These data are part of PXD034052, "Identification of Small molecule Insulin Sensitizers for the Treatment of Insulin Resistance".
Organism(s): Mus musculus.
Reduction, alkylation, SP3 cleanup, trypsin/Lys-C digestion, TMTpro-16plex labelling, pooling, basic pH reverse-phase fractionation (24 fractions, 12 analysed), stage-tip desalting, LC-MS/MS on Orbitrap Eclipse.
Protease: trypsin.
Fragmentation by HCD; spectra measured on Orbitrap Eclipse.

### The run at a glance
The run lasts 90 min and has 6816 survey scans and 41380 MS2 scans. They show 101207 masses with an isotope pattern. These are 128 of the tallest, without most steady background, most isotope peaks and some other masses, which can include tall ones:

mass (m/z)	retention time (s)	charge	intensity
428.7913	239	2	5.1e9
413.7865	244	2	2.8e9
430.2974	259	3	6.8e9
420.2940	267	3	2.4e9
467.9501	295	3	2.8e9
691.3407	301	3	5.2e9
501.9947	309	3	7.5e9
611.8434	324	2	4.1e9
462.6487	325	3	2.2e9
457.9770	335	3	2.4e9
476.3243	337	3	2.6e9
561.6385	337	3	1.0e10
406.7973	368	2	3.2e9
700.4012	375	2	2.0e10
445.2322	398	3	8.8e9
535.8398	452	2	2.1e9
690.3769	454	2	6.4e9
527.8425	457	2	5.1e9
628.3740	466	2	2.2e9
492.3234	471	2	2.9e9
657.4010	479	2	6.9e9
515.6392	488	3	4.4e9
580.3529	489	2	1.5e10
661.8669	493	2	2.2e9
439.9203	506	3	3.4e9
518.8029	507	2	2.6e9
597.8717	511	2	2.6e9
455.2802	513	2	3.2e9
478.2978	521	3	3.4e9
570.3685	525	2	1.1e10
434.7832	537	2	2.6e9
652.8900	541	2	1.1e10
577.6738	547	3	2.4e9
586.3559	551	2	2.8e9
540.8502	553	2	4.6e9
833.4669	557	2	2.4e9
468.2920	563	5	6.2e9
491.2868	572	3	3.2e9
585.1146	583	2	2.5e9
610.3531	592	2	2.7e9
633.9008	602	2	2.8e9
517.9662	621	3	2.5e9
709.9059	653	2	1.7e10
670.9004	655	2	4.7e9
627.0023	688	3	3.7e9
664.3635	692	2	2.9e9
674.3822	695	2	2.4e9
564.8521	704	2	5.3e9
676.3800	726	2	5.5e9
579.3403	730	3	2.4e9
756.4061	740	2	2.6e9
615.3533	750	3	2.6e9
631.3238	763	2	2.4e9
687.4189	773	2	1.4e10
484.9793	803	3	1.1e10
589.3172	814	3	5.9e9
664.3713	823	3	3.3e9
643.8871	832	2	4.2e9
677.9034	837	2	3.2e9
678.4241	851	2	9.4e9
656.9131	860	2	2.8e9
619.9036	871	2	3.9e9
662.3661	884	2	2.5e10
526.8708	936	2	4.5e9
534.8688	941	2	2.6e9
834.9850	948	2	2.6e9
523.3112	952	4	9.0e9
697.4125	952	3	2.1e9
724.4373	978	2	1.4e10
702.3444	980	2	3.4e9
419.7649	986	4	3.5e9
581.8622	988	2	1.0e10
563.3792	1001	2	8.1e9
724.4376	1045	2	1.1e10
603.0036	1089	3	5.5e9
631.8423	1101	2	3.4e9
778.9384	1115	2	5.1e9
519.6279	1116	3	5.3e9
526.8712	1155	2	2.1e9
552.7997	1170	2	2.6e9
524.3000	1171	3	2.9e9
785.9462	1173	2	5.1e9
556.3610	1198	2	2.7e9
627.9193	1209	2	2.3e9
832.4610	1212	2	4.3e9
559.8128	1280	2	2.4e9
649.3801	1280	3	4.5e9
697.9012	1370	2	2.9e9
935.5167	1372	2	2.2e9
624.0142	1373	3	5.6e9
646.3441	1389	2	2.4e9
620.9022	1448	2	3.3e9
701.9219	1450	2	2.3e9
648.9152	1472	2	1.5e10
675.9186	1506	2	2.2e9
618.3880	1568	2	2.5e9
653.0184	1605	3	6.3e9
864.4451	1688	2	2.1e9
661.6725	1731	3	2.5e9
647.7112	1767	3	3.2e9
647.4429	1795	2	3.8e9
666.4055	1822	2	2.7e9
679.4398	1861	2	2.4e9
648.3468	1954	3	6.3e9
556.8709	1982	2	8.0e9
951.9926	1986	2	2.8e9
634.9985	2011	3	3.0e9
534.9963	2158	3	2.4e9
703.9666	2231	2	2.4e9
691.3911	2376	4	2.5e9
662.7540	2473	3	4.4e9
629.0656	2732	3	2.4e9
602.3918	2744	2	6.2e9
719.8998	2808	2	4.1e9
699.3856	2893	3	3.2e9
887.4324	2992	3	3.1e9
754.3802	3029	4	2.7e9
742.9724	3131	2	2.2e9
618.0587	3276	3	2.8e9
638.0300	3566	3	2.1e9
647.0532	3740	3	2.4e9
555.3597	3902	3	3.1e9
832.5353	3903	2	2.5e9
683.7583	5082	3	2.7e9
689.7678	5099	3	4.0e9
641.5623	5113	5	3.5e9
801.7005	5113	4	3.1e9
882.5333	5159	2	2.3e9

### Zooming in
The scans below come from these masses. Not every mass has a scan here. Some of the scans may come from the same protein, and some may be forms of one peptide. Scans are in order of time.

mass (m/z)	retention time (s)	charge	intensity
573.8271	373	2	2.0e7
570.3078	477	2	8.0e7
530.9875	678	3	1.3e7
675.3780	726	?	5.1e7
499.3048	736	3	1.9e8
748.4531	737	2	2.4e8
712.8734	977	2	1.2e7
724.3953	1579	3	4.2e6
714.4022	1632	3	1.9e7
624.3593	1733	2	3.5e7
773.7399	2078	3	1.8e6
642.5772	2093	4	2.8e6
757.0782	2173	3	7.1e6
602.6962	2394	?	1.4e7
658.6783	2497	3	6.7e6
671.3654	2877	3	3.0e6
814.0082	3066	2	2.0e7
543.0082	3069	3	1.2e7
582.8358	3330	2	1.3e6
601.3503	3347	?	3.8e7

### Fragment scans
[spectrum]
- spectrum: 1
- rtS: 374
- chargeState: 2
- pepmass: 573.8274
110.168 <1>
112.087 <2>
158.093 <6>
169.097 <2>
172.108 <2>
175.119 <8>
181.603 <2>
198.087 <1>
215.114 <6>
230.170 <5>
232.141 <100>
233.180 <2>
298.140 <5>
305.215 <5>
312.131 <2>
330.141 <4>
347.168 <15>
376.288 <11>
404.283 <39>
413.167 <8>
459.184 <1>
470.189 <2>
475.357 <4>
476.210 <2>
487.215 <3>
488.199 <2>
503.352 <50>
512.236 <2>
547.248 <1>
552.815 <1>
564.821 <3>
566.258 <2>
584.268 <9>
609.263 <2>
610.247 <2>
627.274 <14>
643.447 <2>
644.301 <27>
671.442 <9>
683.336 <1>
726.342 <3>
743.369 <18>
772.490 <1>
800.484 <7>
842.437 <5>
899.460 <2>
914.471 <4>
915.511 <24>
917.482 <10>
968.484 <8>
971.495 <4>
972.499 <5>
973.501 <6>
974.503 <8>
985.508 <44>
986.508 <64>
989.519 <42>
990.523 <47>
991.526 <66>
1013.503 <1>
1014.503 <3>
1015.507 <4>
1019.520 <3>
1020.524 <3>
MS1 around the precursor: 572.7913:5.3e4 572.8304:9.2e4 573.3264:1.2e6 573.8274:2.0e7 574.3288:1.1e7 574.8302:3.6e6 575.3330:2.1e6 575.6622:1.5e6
Assignment: [TMTpro]-VVPAEDGR, 0.99
Protein: Ras-related protein Rab-3D (Rab3d, P35276)
Fragment ions:
mz,ion
232.141,y2
503.352,b2
404.283,b1
644.301,y6
915.511,b6
743.369,y7
347.168,y3
627.274,y6-NH3
376.288,a1
671.442,b4
413.167,internal PAED
175.119,y1
800.484,b5
215.114,y2-NH3
158.093,y1-NH3
305.215,tag ion
298.140,internal PAE
330.141,y3-NH3
475.357,a2
726.342,y7-NH3
564.821,prec-H2O++
169.097,internal PA
643.447,a4
470.189,internal PAEDG
112.087,R-NH3 immonium
476.210,y4
459.184,y4-NH3
772.490,a5
547.248,y5

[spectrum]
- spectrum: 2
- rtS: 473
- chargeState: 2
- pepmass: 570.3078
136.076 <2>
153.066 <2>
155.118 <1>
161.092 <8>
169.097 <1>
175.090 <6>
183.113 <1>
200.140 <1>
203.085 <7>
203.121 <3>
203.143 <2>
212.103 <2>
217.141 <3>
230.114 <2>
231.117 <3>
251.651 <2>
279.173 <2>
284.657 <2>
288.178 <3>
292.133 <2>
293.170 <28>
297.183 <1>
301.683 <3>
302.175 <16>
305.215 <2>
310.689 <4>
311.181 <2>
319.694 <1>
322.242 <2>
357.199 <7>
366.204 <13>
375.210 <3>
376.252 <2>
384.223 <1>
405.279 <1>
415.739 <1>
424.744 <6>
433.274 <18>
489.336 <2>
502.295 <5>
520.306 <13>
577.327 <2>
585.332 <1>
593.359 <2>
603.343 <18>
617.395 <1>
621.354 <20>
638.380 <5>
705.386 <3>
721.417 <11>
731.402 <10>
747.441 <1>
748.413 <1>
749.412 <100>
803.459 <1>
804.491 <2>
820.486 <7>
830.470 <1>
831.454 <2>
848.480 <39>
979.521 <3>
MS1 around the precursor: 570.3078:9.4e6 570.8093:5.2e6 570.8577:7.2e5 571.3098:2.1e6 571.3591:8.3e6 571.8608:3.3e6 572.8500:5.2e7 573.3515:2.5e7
Assignment: [TMTpro]-QSTQVMAA, 0.99
Protein: TFG protein (Tfg, Q9Z1A1)
Fragment ions:
mz,ion
749.412,b4
848.480,b5
621.354,b3
433.274,b1
603.343,b3-H2O
520.306,b2
721.417,a4
731.402,b4-H2O
161.092,y2
820.486,a5
203.085,internal MA
175.090,internal MA-CO
502.295,b2-H2O
203.121,internal VM-CO
979.521,b6
231.117,internal VM
292.133,y3
212.103,internal TQ-H2O
593.359,a3
831.454,b5-NH3
230.114,internal TQ
305.215,tag ion
405.279,a1
830.470,b5-H2O

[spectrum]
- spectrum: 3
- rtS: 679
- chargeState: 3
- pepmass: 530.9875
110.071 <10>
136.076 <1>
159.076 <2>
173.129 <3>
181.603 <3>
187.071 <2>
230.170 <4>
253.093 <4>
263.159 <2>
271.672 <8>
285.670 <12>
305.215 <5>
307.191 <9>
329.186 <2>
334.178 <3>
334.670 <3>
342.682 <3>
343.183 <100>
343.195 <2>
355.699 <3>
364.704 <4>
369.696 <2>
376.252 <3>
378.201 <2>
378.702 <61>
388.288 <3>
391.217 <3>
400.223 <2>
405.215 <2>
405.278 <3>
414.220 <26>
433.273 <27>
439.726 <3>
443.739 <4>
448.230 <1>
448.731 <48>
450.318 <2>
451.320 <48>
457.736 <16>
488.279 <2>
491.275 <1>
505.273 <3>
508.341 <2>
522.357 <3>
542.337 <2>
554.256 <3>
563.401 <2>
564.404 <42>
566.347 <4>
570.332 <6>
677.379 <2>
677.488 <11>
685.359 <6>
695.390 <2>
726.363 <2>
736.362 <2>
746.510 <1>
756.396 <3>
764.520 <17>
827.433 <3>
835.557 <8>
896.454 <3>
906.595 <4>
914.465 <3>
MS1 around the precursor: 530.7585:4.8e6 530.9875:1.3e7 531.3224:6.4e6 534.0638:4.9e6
Assignment: [TMTpro]-QHDAASLLK[TMTpro], 0.99
Protein: Rho GTPase-activating protein 18 (Arhgap18, Q8K0Q5)
Fragment ions:
mz,ion
343.183,b3++
378.702,b4++
448.731,b6-H2O++
451.320,y1
564.404,y2
433.273,b1
414.220,b5++
764.520,y4
457.736,b6++
285.670,b2++
677.488,y3
110.071,H immonium
835.557,y5
685.359,b3
570.332,b2
305.215,tag ion
906.595,y6
253.093,internal HD
827.433,b5
756.396,b4
896.454,b6-H2O
334.670,b3-NH3++
914.465,b6
405.278,a1
505.273,b7-H2O++
334.178,b3-H2O++
405.215,b5-H2O++
542.337,a2
369.696,b4-H2O++
159.076,internal AS
187.071,internal DA
343.195,internal AASL
746.510,y4-H2O

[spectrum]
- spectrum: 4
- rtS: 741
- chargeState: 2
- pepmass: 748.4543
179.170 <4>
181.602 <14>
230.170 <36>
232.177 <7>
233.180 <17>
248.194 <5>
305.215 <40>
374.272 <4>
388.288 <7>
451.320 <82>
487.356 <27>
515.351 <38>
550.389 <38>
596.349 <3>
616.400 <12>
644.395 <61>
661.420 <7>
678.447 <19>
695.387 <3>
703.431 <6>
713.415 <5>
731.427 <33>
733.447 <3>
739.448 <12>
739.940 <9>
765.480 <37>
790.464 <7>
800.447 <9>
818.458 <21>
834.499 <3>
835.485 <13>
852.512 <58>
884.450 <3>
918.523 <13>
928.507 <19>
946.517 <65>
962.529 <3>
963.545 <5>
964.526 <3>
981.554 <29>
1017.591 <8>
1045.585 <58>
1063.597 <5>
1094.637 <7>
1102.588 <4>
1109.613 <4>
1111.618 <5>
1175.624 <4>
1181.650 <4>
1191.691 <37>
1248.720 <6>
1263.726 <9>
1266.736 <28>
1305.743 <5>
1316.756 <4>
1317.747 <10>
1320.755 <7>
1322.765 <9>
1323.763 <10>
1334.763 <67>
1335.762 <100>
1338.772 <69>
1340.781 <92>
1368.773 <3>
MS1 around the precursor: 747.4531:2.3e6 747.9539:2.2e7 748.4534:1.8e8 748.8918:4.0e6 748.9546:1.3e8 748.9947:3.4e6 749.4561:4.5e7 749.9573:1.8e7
Assignment: [TMTpro]-PLESSQVK[TMTpro], 0.99
Protein: TFG protein (Tfg, Q9Z1A1)
Fragment ions:
mz,ion
451.320,y1
946.517,b6
644.395,b3
1045.585,b7
852.512,y5
305.215,tag ion
550.389,y2
515.351,b2
765.480,y4
731.427,b4
981.554,y6
487.356,a2
818.458,b5
928.507,b6-H2O
678.447,y3
835.485,y5-NH3
918.523,a6
616.400,a3
739.448,prec-H2O++
739.940,prec-NH3++
800.447,b5-H2O
1017.591,a7
661.420,y3-NH3
1094.637,y7
790.464,a5
703.431,a4
963.545,y6-H2O
713.415,b4-H2O
374.272,a1
834.499,y5-H2O
964.526,y6-NH3

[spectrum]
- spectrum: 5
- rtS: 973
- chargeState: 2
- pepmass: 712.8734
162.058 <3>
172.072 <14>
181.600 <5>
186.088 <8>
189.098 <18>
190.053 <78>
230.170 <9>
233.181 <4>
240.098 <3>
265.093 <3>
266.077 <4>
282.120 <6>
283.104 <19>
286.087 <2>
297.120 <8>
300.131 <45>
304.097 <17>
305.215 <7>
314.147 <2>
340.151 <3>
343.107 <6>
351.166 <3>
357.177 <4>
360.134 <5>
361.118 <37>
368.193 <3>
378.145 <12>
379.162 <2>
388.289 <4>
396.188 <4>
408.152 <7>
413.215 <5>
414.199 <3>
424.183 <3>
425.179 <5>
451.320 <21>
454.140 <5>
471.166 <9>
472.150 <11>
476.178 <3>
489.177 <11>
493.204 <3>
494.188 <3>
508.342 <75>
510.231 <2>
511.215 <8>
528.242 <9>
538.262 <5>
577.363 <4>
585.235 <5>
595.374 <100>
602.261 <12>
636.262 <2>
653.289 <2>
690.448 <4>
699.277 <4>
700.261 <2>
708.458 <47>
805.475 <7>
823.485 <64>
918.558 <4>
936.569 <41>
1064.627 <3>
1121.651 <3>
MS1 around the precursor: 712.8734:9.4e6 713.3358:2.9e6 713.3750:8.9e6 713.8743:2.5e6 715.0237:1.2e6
Assignment: [Acetyl]-M[Oxidation]NGQLDLSGK[TMTpro], 0.99
Protein: TFG protein (Tfg, Q9Z1A1)
Fragment ions:
mz,ion
595.374,y3
190.053,b1
508.342,y2
823.485,y5
708.458,y4
300.131,internal NGQ
936.569,y6
361.118,b3
451.320,y1
304.097,b2
172.072,internal NG
602.261,b5
489.177,b4
472.150,b4-NH3
471.166,b4-H2O
186.088,internal GQ
297.120,b3-CH4SO
305.215,tag ion
805.475,y5-H2O
343.107,b3-H2O
425.179,b4-CH4SO
538.262,b5-CH4SO
413.215,internal NGQL
585.235,b5-NH3
357.177,internal QLD
577.363,y3-H2O
918.558,y6-H2O
699.277,b6-H2O
690.448,y4-H2O
240.098,b2-CH4SO
414.199,internal GQLD
1064.627,y7
1121.651,y8
162.058,a1
653.289,b6-CH4SO
700.261,b6-NH3
286.087,b2-H2O

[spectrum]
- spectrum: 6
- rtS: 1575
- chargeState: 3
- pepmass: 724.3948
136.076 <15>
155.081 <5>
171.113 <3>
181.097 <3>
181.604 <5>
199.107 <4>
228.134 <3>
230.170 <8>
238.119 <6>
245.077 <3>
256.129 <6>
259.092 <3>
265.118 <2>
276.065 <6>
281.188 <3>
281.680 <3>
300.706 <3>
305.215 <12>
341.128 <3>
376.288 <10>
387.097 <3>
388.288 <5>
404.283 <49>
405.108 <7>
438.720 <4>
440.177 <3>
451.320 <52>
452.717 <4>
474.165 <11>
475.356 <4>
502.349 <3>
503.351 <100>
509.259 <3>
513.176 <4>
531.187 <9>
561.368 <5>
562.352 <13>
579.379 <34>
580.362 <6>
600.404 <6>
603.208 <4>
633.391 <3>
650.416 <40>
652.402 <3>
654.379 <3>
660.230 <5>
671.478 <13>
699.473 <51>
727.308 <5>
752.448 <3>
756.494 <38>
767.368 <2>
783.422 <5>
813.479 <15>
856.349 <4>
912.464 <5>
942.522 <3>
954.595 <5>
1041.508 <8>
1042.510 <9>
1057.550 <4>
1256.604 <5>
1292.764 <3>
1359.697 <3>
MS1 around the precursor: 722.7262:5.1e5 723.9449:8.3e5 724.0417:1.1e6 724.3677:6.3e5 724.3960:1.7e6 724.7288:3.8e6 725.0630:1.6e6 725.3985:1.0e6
Assignment: [TMTpro]-VVPVGPTC[Carbamidomethyl]DEYAQK[TMTpro], 0.99
Protein: Threonine--tRNA ligase 1, cytoplasmic (Tars1, Q9D0R2)
Fragment ions:
mz,ion
503.351,b2
451.320,y1
699.473,b4
404.283,b1
650.416,y3
756.494,b5
579.379,y2
813.479,y4
136.076,Y immonium
671.478,a4
562.352,y2-NH3
305.215,tag ion
474.165,internal PTC[Carbamidomethyl]D
376.288,a1
405.108,internal C[Carbamidomethyl]DE
276.065,internal C[Carbamidomethyl]D
600.404,b3
238.119,internal GPT-H2O
256.129,internal GPT
954.595,b7
561.368,y2-H2O
155.081,internal GP
603.208,internal PTC[Carbamidomethyl]DE
475.356,a2
1057.550,y6
199.107,internal PT
181.097,internal PT-H2O
171.113,internal PT-CO
942.522,y5
387.097,internal C[Carbamidomethyl]DE-H2O
281.680,y2-NH3++
245.077,internal DE
633.391,y3-NH3

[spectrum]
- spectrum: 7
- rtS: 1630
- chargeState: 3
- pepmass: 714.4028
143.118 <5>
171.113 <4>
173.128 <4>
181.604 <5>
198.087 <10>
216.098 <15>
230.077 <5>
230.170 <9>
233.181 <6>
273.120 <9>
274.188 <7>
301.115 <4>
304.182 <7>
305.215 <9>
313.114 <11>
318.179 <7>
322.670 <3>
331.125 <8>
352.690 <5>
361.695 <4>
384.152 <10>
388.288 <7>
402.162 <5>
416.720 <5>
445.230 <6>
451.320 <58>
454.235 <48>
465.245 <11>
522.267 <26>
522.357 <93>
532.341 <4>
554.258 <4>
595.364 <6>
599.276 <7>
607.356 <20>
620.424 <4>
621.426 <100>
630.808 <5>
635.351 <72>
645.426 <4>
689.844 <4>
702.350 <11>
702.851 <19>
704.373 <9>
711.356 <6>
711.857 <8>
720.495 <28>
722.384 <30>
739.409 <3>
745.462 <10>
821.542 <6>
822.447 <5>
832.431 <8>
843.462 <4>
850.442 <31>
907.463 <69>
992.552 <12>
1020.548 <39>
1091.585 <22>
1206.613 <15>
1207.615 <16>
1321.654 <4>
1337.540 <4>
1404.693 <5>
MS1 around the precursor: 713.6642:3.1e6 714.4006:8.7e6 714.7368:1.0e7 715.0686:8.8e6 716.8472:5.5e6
Assignment: [TMTpro]-C[Carbamidomethyl]GISQGLADNTVVAK[TMTpro], 0.99
Protein: Threonine--tRNA ligase 1, cytoplasmic (Tars1, Q9D0R2)
Fragment ions:
mz,ion
621.426,y3
522.357,y2
635.351,b3
907.463,b6
451.320,y1
1020.548,b7
850.442,b5
722.384,b4
720.495,y4
522.267,b2
1091.585,b8
607.356,a3
1207.615,b9 M+1
1206.613,b9
216.098,internal SQ
992.552,a7
465.245,b1
313.114,internal DNT-H2O
198.087,internal SQ-H2O
305.215,tag ion
273.120,internal SQG
704.373,b4-H2O
331.125,internal DNT
832.431,b5-H2O
821.542,y5
822.447,a5
230.077,internal DN
143.118,internal GI-CO
402.162,internal ADNT
171.113,internal GI
301.115,internal ADN

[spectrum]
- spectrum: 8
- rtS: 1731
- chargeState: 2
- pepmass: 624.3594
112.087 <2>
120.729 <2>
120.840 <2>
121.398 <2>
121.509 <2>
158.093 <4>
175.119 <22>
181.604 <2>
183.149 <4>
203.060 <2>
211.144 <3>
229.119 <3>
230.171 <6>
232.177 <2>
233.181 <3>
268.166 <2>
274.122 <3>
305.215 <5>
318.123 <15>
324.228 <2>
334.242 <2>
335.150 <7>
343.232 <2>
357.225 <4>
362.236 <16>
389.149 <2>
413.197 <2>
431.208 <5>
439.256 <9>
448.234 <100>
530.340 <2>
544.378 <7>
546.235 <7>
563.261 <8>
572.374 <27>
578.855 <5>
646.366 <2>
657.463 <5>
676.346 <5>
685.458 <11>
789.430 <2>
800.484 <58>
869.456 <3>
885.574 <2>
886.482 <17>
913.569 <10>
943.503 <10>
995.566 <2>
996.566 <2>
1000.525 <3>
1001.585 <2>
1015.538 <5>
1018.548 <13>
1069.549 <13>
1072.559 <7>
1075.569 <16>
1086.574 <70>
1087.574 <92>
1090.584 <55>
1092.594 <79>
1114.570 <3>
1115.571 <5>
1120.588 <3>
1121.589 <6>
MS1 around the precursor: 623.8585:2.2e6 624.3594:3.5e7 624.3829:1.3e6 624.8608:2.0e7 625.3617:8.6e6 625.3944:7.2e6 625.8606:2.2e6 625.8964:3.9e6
Assignment: [TMTpro]-GPLIDLC[Carbamidomethyl]R, 0.99
Protein: Threonine--tRNA ligase 1, cytoplasmic (Tars1, Q9D0R2)
Fragment ions:
mz,ion
448.234,y3
800.484,b5
572.374,b3
175.119,y1
886.482,y7
362.236,b1
318.123,y2-NH3
685.458,b4
913.569,b6
439.256,internal PLID
563.261,y4
544.378,a3
546.235,y4-NH3
335.150,y2
431.208,y3-NH3
305.215,tag ion
676.346,y5
657.463,a4
183.149,internal PL-CO
158.093,y1-NH3
211.144,internal PL
869.456,y7-NH3
229.119,internal ID
274.122,internal LC[Carbamidomethyl]
885.574,a6
789.430,y6
324.228,internal PLI
334.242,a1
112.087,R-NH3 immonium
389.149,internal DLC[Carbamidomethyl]

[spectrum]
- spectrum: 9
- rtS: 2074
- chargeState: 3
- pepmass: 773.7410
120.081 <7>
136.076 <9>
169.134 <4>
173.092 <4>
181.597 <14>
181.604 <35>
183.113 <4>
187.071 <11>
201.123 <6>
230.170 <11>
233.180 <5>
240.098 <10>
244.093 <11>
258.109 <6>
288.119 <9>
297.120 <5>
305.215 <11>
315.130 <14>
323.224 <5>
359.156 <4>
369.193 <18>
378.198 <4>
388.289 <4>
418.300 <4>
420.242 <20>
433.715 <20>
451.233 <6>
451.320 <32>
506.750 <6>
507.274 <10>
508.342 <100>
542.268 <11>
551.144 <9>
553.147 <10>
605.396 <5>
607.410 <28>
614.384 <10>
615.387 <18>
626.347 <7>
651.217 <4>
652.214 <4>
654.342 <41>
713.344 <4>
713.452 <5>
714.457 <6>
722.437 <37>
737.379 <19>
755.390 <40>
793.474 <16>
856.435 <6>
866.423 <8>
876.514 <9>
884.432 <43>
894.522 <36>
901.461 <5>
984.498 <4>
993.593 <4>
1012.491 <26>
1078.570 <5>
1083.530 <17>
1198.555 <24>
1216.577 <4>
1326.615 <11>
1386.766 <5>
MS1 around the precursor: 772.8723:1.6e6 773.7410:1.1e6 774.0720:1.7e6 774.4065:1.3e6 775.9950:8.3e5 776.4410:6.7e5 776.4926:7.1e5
Assignment: [TMTpro]-DSFTEQADQVTADVGK[TMTpro], 0.99
Protein: Dihydropteridine reductase (Qdpr, Q8BVI4)
Fragment ions:
mz,ion
508.342,y2
884.432,b5
654.342,b3
755.390,b4
722.437,y4
894.522,y6
451.320,y1
607.410,y3
1012.491,b6
1198.555,b8
420.242,b1
737.379,b4-H2O
1083.530,b7
793.474,y5
315.130,internal QAD
305.215,tag ion
1326.615,b9
244.093,internal DQ
187.071,internal AD
240.098,internal EQ-H2O
507.274,b2
876.514,y6-H2O
288.119,internal TAD
866.423,b5-H2O
120.081,F immonium
626.347,a3
856.435,a5
201.123,internal VT
258.109,internal EQ
993.593,y7
173.092,internal TA
183.113,internal VT-H2O
359.156,internal TEQ
984.498,a6

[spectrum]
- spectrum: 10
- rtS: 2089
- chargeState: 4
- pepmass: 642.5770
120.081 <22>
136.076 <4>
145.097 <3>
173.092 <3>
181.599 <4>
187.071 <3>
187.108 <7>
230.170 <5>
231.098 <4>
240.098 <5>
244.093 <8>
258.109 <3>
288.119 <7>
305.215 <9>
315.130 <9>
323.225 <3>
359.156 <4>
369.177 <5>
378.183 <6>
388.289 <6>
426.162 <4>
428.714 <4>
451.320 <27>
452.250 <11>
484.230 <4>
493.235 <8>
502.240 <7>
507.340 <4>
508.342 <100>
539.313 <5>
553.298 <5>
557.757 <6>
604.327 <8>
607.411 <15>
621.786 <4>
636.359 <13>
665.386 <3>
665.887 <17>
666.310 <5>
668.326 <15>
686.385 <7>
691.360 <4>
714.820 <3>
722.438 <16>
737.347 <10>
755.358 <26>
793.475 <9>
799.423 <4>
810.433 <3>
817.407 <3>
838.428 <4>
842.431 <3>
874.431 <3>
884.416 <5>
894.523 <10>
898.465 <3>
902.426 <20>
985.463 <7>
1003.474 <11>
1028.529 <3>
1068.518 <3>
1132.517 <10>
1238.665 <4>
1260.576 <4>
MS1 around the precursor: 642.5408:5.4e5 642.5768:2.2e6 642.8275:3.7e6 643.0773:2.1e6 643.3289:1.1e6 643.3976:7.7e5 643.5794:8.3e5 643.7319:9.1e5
Relative to scan 9, this peptide measures about 248.08 Da heavier. Shared peaks include that scan's y1, y2, y3, y4, y5 and y6. Shifted by that mass: scan 9's b1 to 668.326 (b3 here), b2 to 755.358 (b4 here), b3 to 902.426 (b5 here), b4 to 1003.474 (b6 here), b5 to 1132.517 (b7 here).
Assignment: [TMTpro]-M[Oxidation]TDSFTEQADQVTADVGK[TMTpro], 0.99
Protein: Dihydropteridine reductase (Qdpr, Q8BVI4)
Fragment ions:
mz,ion
508.342,y2
451.320,y1
755.358,b4
120.081,F immonium
902.426,b5
722.438,y4
668.326,b3
607.411,y3
452.250,b1
1003.474,b6
894.523,y6
737.347,b4-H2O
1132.517,b7
315.130,internal QAD
305.215,tag ion
793.475,y5
244.093,internal DQ
604.327,b3-CH4SO
288.119,internal TAD
985.463,b6-H2O
240.098,internal EQ-H2O
553.298,b2
884.416,b5-H2O
838.428,b5-CH4SO
359.156,internal TEQ
691.360,b4-CH4SO
231.098,internal TE
1260.576,b8
874.431,a5
173.092,internal TA
1068.518,b7-CH4SO
187.071,internal AD
898.465,y14-NH3++
258.109,internal EQ
145.097,internal TA-CO

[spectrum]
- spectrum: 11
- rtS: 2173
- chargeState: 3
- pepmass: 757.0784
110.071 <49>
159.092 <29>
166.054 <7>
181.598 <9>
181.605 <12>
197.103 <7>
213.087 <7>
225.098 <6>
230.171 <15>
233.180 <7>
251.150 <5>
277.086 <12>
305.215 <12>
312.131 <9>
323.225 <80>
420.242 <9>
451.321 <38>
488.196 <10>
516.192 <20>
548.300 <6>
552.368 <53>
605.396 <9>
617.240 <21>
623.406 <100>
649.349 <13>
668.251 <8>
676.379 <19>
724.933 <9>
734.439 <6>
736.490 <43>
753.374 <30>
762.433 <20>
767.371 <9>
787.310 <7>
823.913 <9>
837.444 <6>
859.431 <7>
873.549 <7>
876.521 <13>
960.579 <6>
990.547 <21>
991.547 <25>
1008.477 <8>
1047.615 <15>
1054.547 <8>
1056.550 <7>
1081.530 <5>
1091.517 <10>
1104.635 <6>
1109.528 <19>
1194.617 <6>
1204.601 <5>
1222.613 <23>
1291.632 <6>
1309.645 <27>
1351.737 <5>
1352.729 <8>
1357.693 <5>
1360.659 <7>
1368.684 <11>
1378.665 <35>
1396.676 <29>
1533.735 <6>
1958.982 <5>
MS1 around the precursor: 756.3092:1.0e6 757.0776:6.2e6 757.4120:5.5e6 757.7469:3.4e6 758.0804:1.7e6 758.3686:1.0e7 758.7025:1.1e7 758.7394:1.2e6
Assignment: [TMTpro]-Q[Ammonia-loss]SMWTSTISSHLATK[TMTpro], 0.60
Protein: Dihydropteridine reductase (Qdpr, Q8BVI4), if the peptide is right
Fragment ions:
mz,ion
623.406,y3
552.368,y2
110.071,H immonium
736.490,y4
451.321,y1
1378.665,b10-H2O
159.092,W immonium
1396.676,b10
1309.645,b9
1222.613,b8
1109.528,b7
1047.615,y7
305.215,tag ion
1368.684,a10
1091.517,b7-H2O
312.131,internal SSH
767.371,b11++
823.913,b12++
605.396,y3-H2O
1008.477,b6
873.549,y5
859.431,b13++
197.103,internal SH-CO
960.579,y6
1194.617,a8
1533.735,b11
225.098,internal SH
1291.632,b9-H2O
1204.601,b8-H2O
1081.530,a7
251.150,internal HL

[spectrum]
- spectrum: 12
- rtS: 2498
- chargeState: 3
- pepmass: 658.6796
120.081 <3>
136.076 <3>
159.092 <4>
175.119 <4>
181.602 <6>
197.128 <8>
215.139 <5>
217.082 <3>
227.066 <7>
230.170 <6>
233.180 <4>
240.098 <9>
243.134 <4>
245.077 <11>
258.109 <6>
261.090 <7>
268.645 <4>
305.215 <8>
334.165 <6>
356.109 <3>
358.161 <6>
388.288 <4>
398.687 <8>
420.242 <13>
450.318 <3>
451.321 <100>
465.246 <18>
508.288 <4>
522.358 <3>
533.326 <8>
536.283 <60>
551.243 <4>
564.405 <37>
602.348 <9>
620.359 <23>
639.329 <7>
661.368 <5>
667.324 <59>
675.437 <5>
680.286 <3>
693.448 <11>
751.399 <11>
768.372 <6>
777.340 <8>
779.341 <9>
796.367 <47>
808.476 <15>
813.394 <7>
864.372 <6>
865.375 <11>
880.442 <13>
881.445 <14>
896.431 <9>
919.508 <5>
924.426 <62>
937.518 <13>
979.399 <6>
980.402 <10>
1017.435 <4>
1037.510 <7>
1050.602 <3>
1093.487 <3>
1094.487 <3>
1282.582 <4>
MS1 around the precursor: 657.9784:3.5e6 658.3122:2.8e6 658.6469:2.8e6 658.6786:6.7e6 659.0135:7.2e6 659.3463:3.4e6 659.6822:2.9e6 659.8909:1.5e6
Assignment: [TMTpro]-C[Carbamidomethyl]AMEQIEDEIK[TMTpro], 0.99
Protein: Threonine--tRNA ligase 1, cytoplasmic (Tars1, Q9D0R2)
Fragment ions:
mz,ion
451.321,y1
924.426,b5
536.283,b2
667.324,b3
796.367,b4
564.405,y2
465.246,b1
808.476,y4
937.518,y5
245.077,internal ED
693.448,y3
896.431,a5
240.098,internal EQ-H2O
305.215,tag ion
639.329,a3
227.066,internal ED-H2O
261.090,internal ME
1037.510,b6
358.161,internal IED
258.109,internal EQ
768.372,a4
215.139,internal IE-CO
675.437,y3-H2O
919.508,y5-H2O
243.134,internal IE
508.288,a2
217.082,internal ED-CO
1050.602,y6

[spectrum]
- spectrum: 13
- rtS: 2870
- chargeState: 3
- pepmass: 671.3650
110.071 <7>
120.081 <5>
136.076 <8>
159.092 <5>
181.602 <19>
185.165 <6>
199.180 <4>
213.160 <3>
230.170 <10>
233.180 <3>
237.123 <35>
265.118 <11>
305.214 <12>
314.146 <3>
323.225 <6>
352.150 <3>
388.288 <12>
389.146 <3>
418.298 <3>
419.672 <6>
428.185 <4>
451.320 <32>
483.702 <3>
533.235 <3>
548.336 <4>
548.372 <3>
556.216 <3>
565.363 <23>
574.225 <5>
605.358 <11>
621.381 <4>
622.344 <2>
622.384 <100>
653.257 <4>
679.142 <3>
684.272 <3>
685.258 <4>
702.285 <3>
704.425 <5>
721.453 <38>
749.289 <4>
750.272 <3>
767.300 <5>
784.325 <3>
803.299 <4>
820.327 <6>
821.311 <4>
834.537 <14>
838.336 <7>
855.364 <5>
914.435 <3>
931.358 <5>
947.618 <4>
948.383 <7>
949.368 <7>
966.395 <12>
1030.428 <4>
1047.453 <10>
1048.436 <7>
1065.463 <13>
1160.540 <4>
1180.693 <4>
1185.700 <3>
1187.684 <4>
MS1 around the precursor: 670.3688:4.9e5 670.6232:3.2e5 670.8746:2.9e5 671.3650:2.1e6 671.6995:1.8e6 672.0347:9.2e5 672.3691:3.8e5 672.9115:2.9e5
Assignment: TYSWDNAQVILVGNK[TMTpro], 0.50; else TYSWDNAQVLLVGNK[TMTpro], 0.50
Protein: Ras-related protein Rab-3D (Rab3d, P35276) (or a close relative)
Fragment ions (first sequence):
mz,ion
622.384,y3
721.453,y4
237.123,a2
451.320,y1
565.363,y2
834.537,y5
1065.463,b9
966.395,b8
305.214,tag ion
265.118,b2
605.358,y3-NH3
1047.453,b9-H2O
136.076,Y immonium
1048.436,b9-NH3
838.336,b7
948.383,b8-H2O
949.368,b8-NH3
185.165,internal VI-CO
820.327,b7-H2O
159.092,W immonium
704.425,y4-NH3
767.300,b6
548.336,y2-NH3
947.618,y6
821.311,b7-NH3
653.257,b5
749.289,b6-H2O
1160.540,b10-H2O
213.160,internal VI
389.146,internal SWD
750.272,b6-NH3
314.146,internal NAQ
352.150,b3

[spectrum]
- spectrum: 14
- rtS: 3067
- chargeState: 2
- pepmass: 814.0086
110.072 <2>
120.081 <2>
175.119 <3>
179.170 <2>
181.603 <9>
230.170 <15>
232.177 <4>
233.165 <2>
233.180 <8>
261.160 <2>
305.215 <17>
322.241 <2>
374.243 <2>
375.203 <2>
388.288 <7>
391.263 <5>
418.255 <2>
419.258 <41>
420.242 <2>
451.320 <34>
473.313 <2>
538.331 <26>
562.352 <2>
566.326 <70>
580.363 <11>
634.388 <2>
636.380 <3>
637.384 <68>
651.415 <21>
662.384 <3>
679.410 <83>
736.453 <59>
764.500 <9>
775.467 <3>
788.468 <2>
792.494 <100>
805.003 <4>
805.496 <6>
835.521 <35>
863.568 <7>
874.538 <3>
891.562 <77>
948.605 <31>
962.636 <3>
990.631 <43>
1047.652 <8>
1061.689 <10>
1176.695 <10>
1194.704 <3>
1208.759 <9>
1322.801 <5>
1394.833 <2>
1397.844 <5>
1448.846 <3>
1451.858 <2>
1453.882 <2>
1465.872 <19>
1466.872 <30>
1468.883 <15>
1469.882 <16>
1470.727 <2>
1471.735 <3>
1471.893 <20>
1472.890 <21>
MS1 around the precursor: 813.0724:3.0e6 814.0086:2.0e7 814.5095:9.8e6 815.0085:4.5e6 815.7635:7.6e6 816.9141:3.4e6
Assignment: [TMTpro]-NFILVVGEK[TMTpro], 0.99
Protein: Threonine--tRNA ligase 1, cytoplasmic (Tars1, Q9D0R2) (or a close relative)
Fragment ions:
mz,ion
792.494,b4
679.410,b3
891.562,b5
566.326,b2
637.384,y3
736.453,y4
990.631,b6
419.258,b1
835.521,y5
451.320,y1
948.605,y6
538.331,a2
651.415,a3
305.215,tag ion
580.363,y2
1176.695,b8
1061.689,y7
764.500,a4
1208.759,y8
1047.652,b7
863.568,a5
805.496,prec-NH3++
391.263,a1
805.003,prec-H2O++
775.467,b4-NH3
962.636,a6
874.538,b5-NH3
662.384,b3-NH3
374.243,internal FIL
120.081,F immonium
562.352,y2-H2O
473.313,internal FILV
233.165,internal FI-CO
261.160,internal FI

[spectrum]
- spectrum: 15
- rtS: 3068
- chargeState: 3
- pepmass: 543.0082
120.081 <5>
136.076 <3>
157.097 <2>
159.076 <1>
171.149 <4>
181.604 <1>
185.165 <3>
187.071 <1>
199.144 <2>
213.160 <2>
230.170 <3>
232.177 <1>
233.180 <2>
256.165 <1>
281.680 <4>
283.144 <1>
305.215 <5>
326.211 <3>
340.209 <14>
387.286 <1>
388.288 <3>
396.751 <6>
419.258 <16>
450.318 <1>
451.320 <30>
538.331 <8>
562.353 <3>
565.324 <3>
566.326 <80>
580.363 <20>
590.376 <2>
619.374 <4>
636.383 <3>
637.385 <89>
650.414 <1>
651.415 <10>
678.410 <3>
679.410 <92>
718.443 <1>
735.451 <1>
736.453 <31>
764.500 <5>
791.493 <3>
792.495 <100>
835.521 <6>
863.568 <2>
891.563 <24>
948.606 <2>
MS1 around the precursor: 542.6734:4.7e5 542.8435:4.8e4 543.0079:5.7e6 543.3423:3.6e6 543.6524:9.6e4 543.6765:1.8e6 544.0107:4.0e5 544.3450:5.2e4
Same neutral mass as scan 14, at another charge and at about the same time. The peaks in common include scan 14's b4, b5, y1, y2, y3, y4, y5 and y6.
Assignment: [TMTpro]-NFILVVGEK[TMTpro], 0.99
Protein: Threonine--tRNA ligase 1, cytoplasmic (Tars1, Q9D0R2) (or a close relative)
Fragment ions:
mz,ion
792.495,b4
679.410,b3
637.385,y3
566.326,b2
736.453,y4
451.320,y1
891.563,b5
580.363,y2
419.258,b1
651.415,a3
538.331,a2
835.521,y5
120.081,F immonium
305.215,tag ion
764.500,a4
619.374,y3-H2O
171.149,internal VV-CO
281.680,y2-H2O++
562.353,y2-H2O
185.165,internal LV-CO
948.606,y6
157.097,internal VG
863.568,a5
213.160,internal LV
199.144,internal VV
187.071,internal GE
718.443,y4-H2O
159.076,internal GE-CO
256.165,internal VVG

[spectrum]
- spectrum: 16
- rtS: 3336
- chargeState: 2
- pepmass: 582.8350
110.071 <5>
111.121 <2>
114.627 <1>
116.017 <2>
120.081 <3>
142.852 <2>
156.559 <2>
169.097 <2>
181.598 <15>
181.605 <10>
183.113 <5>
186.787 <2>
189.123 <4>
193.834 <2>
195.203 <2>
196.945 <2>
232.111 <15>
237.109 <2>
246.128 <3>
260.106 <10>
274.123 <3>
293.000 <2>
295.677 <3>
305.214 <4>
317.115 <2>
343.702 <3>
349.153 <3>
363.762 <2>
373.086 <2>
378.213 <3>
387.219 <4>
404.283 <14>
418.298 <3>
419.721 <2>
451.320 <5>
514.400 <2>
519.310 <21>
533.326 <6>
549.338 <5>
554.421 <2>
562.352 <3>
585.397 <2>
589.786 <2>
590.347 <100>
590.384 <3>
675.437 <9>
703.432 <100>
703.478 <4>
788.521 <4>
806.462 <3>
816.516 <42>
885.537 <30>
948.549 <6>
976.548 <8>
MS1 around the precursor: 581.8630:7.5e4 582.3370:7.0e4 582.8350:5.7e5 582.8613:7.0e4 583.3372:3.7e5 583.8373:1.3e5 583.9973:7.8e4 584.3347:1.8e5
Assignment: [TMTpro]-VDAILC[Carbamidomethyl]VA, 0.99
Protein: Dihydropteridine reductase (Qdpr, Q8BVI4)
Fragment ions:
mz,ion
703.432,b4
590.347,b3
816.516,b5
519.310,b2
232.111,internal C[Carbamidomethyl]V-CO
404.283,b1
260.106,internal C[Carbamidomethyl]V
675.437,a4
976.548,b6
948.549,a6
189.123,y2
788.521,a5
305.214,tag ion
246.128,internal LC[Carbamidomethyl]-CO
274.123,internal LC[Carbamidomethyl]
349.153,y3
562.352,a3

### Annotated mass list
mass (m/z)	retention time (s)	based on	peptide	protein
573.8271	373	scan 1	[TMTpro]-VVPAEDGR	Rab3d
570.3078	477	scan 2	[TMTpro]-QSTQVMAA	Tfg
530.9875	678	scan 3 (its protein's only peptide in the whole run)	[TMTpro]-QHDAASLLK[TMTpro]	Arhgap18 (rests on one peptide)
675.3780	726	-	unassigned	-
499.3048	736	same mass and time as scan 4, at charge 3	[TMTpro]-PLESSQVK[TMTpro]	Tfg
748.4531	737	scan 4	[TMTpro]-PLESSQVK[TMTpro]	Tfg
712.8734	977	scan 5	[Acetyl]-M[Oxidation]NGQLDLSGK[TMTpro]	Tfg
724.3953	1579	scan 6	[TMTpro]-VVPVGPTC[Carbamidomethyl]DEYAQK[TMTpro]	Tars1
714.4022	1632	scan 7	[TMTpro]-C[Carbamidomethyl]GISQGLADNTVVAK[TMTpro]	Tars1
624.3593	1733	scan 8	[TMTpro]-GPLIDLC[Carbamidomethyl]R	Tars1
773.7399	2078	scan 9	[TMTpro]-DSFTEQADQVTADVGK[TMTpro]	Qdpr
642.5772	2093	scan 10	[TMTpro]-M[Oxidation]TDSFTEQADQVTADVGK[TMTpro]	Qdpr
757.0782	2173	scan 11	[TMTpro]-Q[Ammonia-loss]SMWTSTISSHLATK[TMTpro] (uncertain)	Qdpr, if the peptide is right
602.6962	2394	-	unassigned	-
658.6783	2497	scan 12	[TMTpro]-C[Carbamidomethyl]AMEQIEDEIK[TMTpro]	Tars1
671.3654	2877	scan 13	TYSWDNAQVILVGNK[TMTpro] (I or L uncertain)	Rab3d (or a close relative)
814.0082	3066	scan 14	[TMTpro]-NFILVVGEK[TMTpro]	Tars1 (or a close relative)
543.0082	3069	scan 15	[TMTpro]-NFILVVGEK[TMTpro]	Tars1 (or a close relative)
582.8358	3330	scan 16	[TMTpro]-VDAILC[Carbamidomethyl]VA	Qdpr
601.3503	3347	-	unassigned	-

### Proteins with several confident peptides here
- Scans 1 and 13: 2 peptides of Ras-related protein Rab-3D (Rab3d, P35276). These scans cover residues 122-136 and 144-151 of its 219 residues. 1 of the peptides could also come from a close relative.
- Scans 2, 4 and 5: 3 peptides of TFG protein (Tfg, Q9Z1A1). These scans cover residues 1-10, 96-103 and 157-164 of its 397 residues.
- Scans 6, 7, 8, 12, 14 and 15: 5 peptides of Threonine--tRNA ligase 1, cytoplasmic (Tars1, Q9D0R2). These scans cover residues 106-120, 254-261, 466-476, 622-635 and 670-678 of its 722 residues. 1 of the peptides could also come from a close relative.
- Scans 9, 10 and 16: 3 peptides of Dihydropteridine reductase (Qdpr, Q8BVI4). These scans cover residues 53-70 and 77-84 of its 241 residues. Scan 11 may belong here too.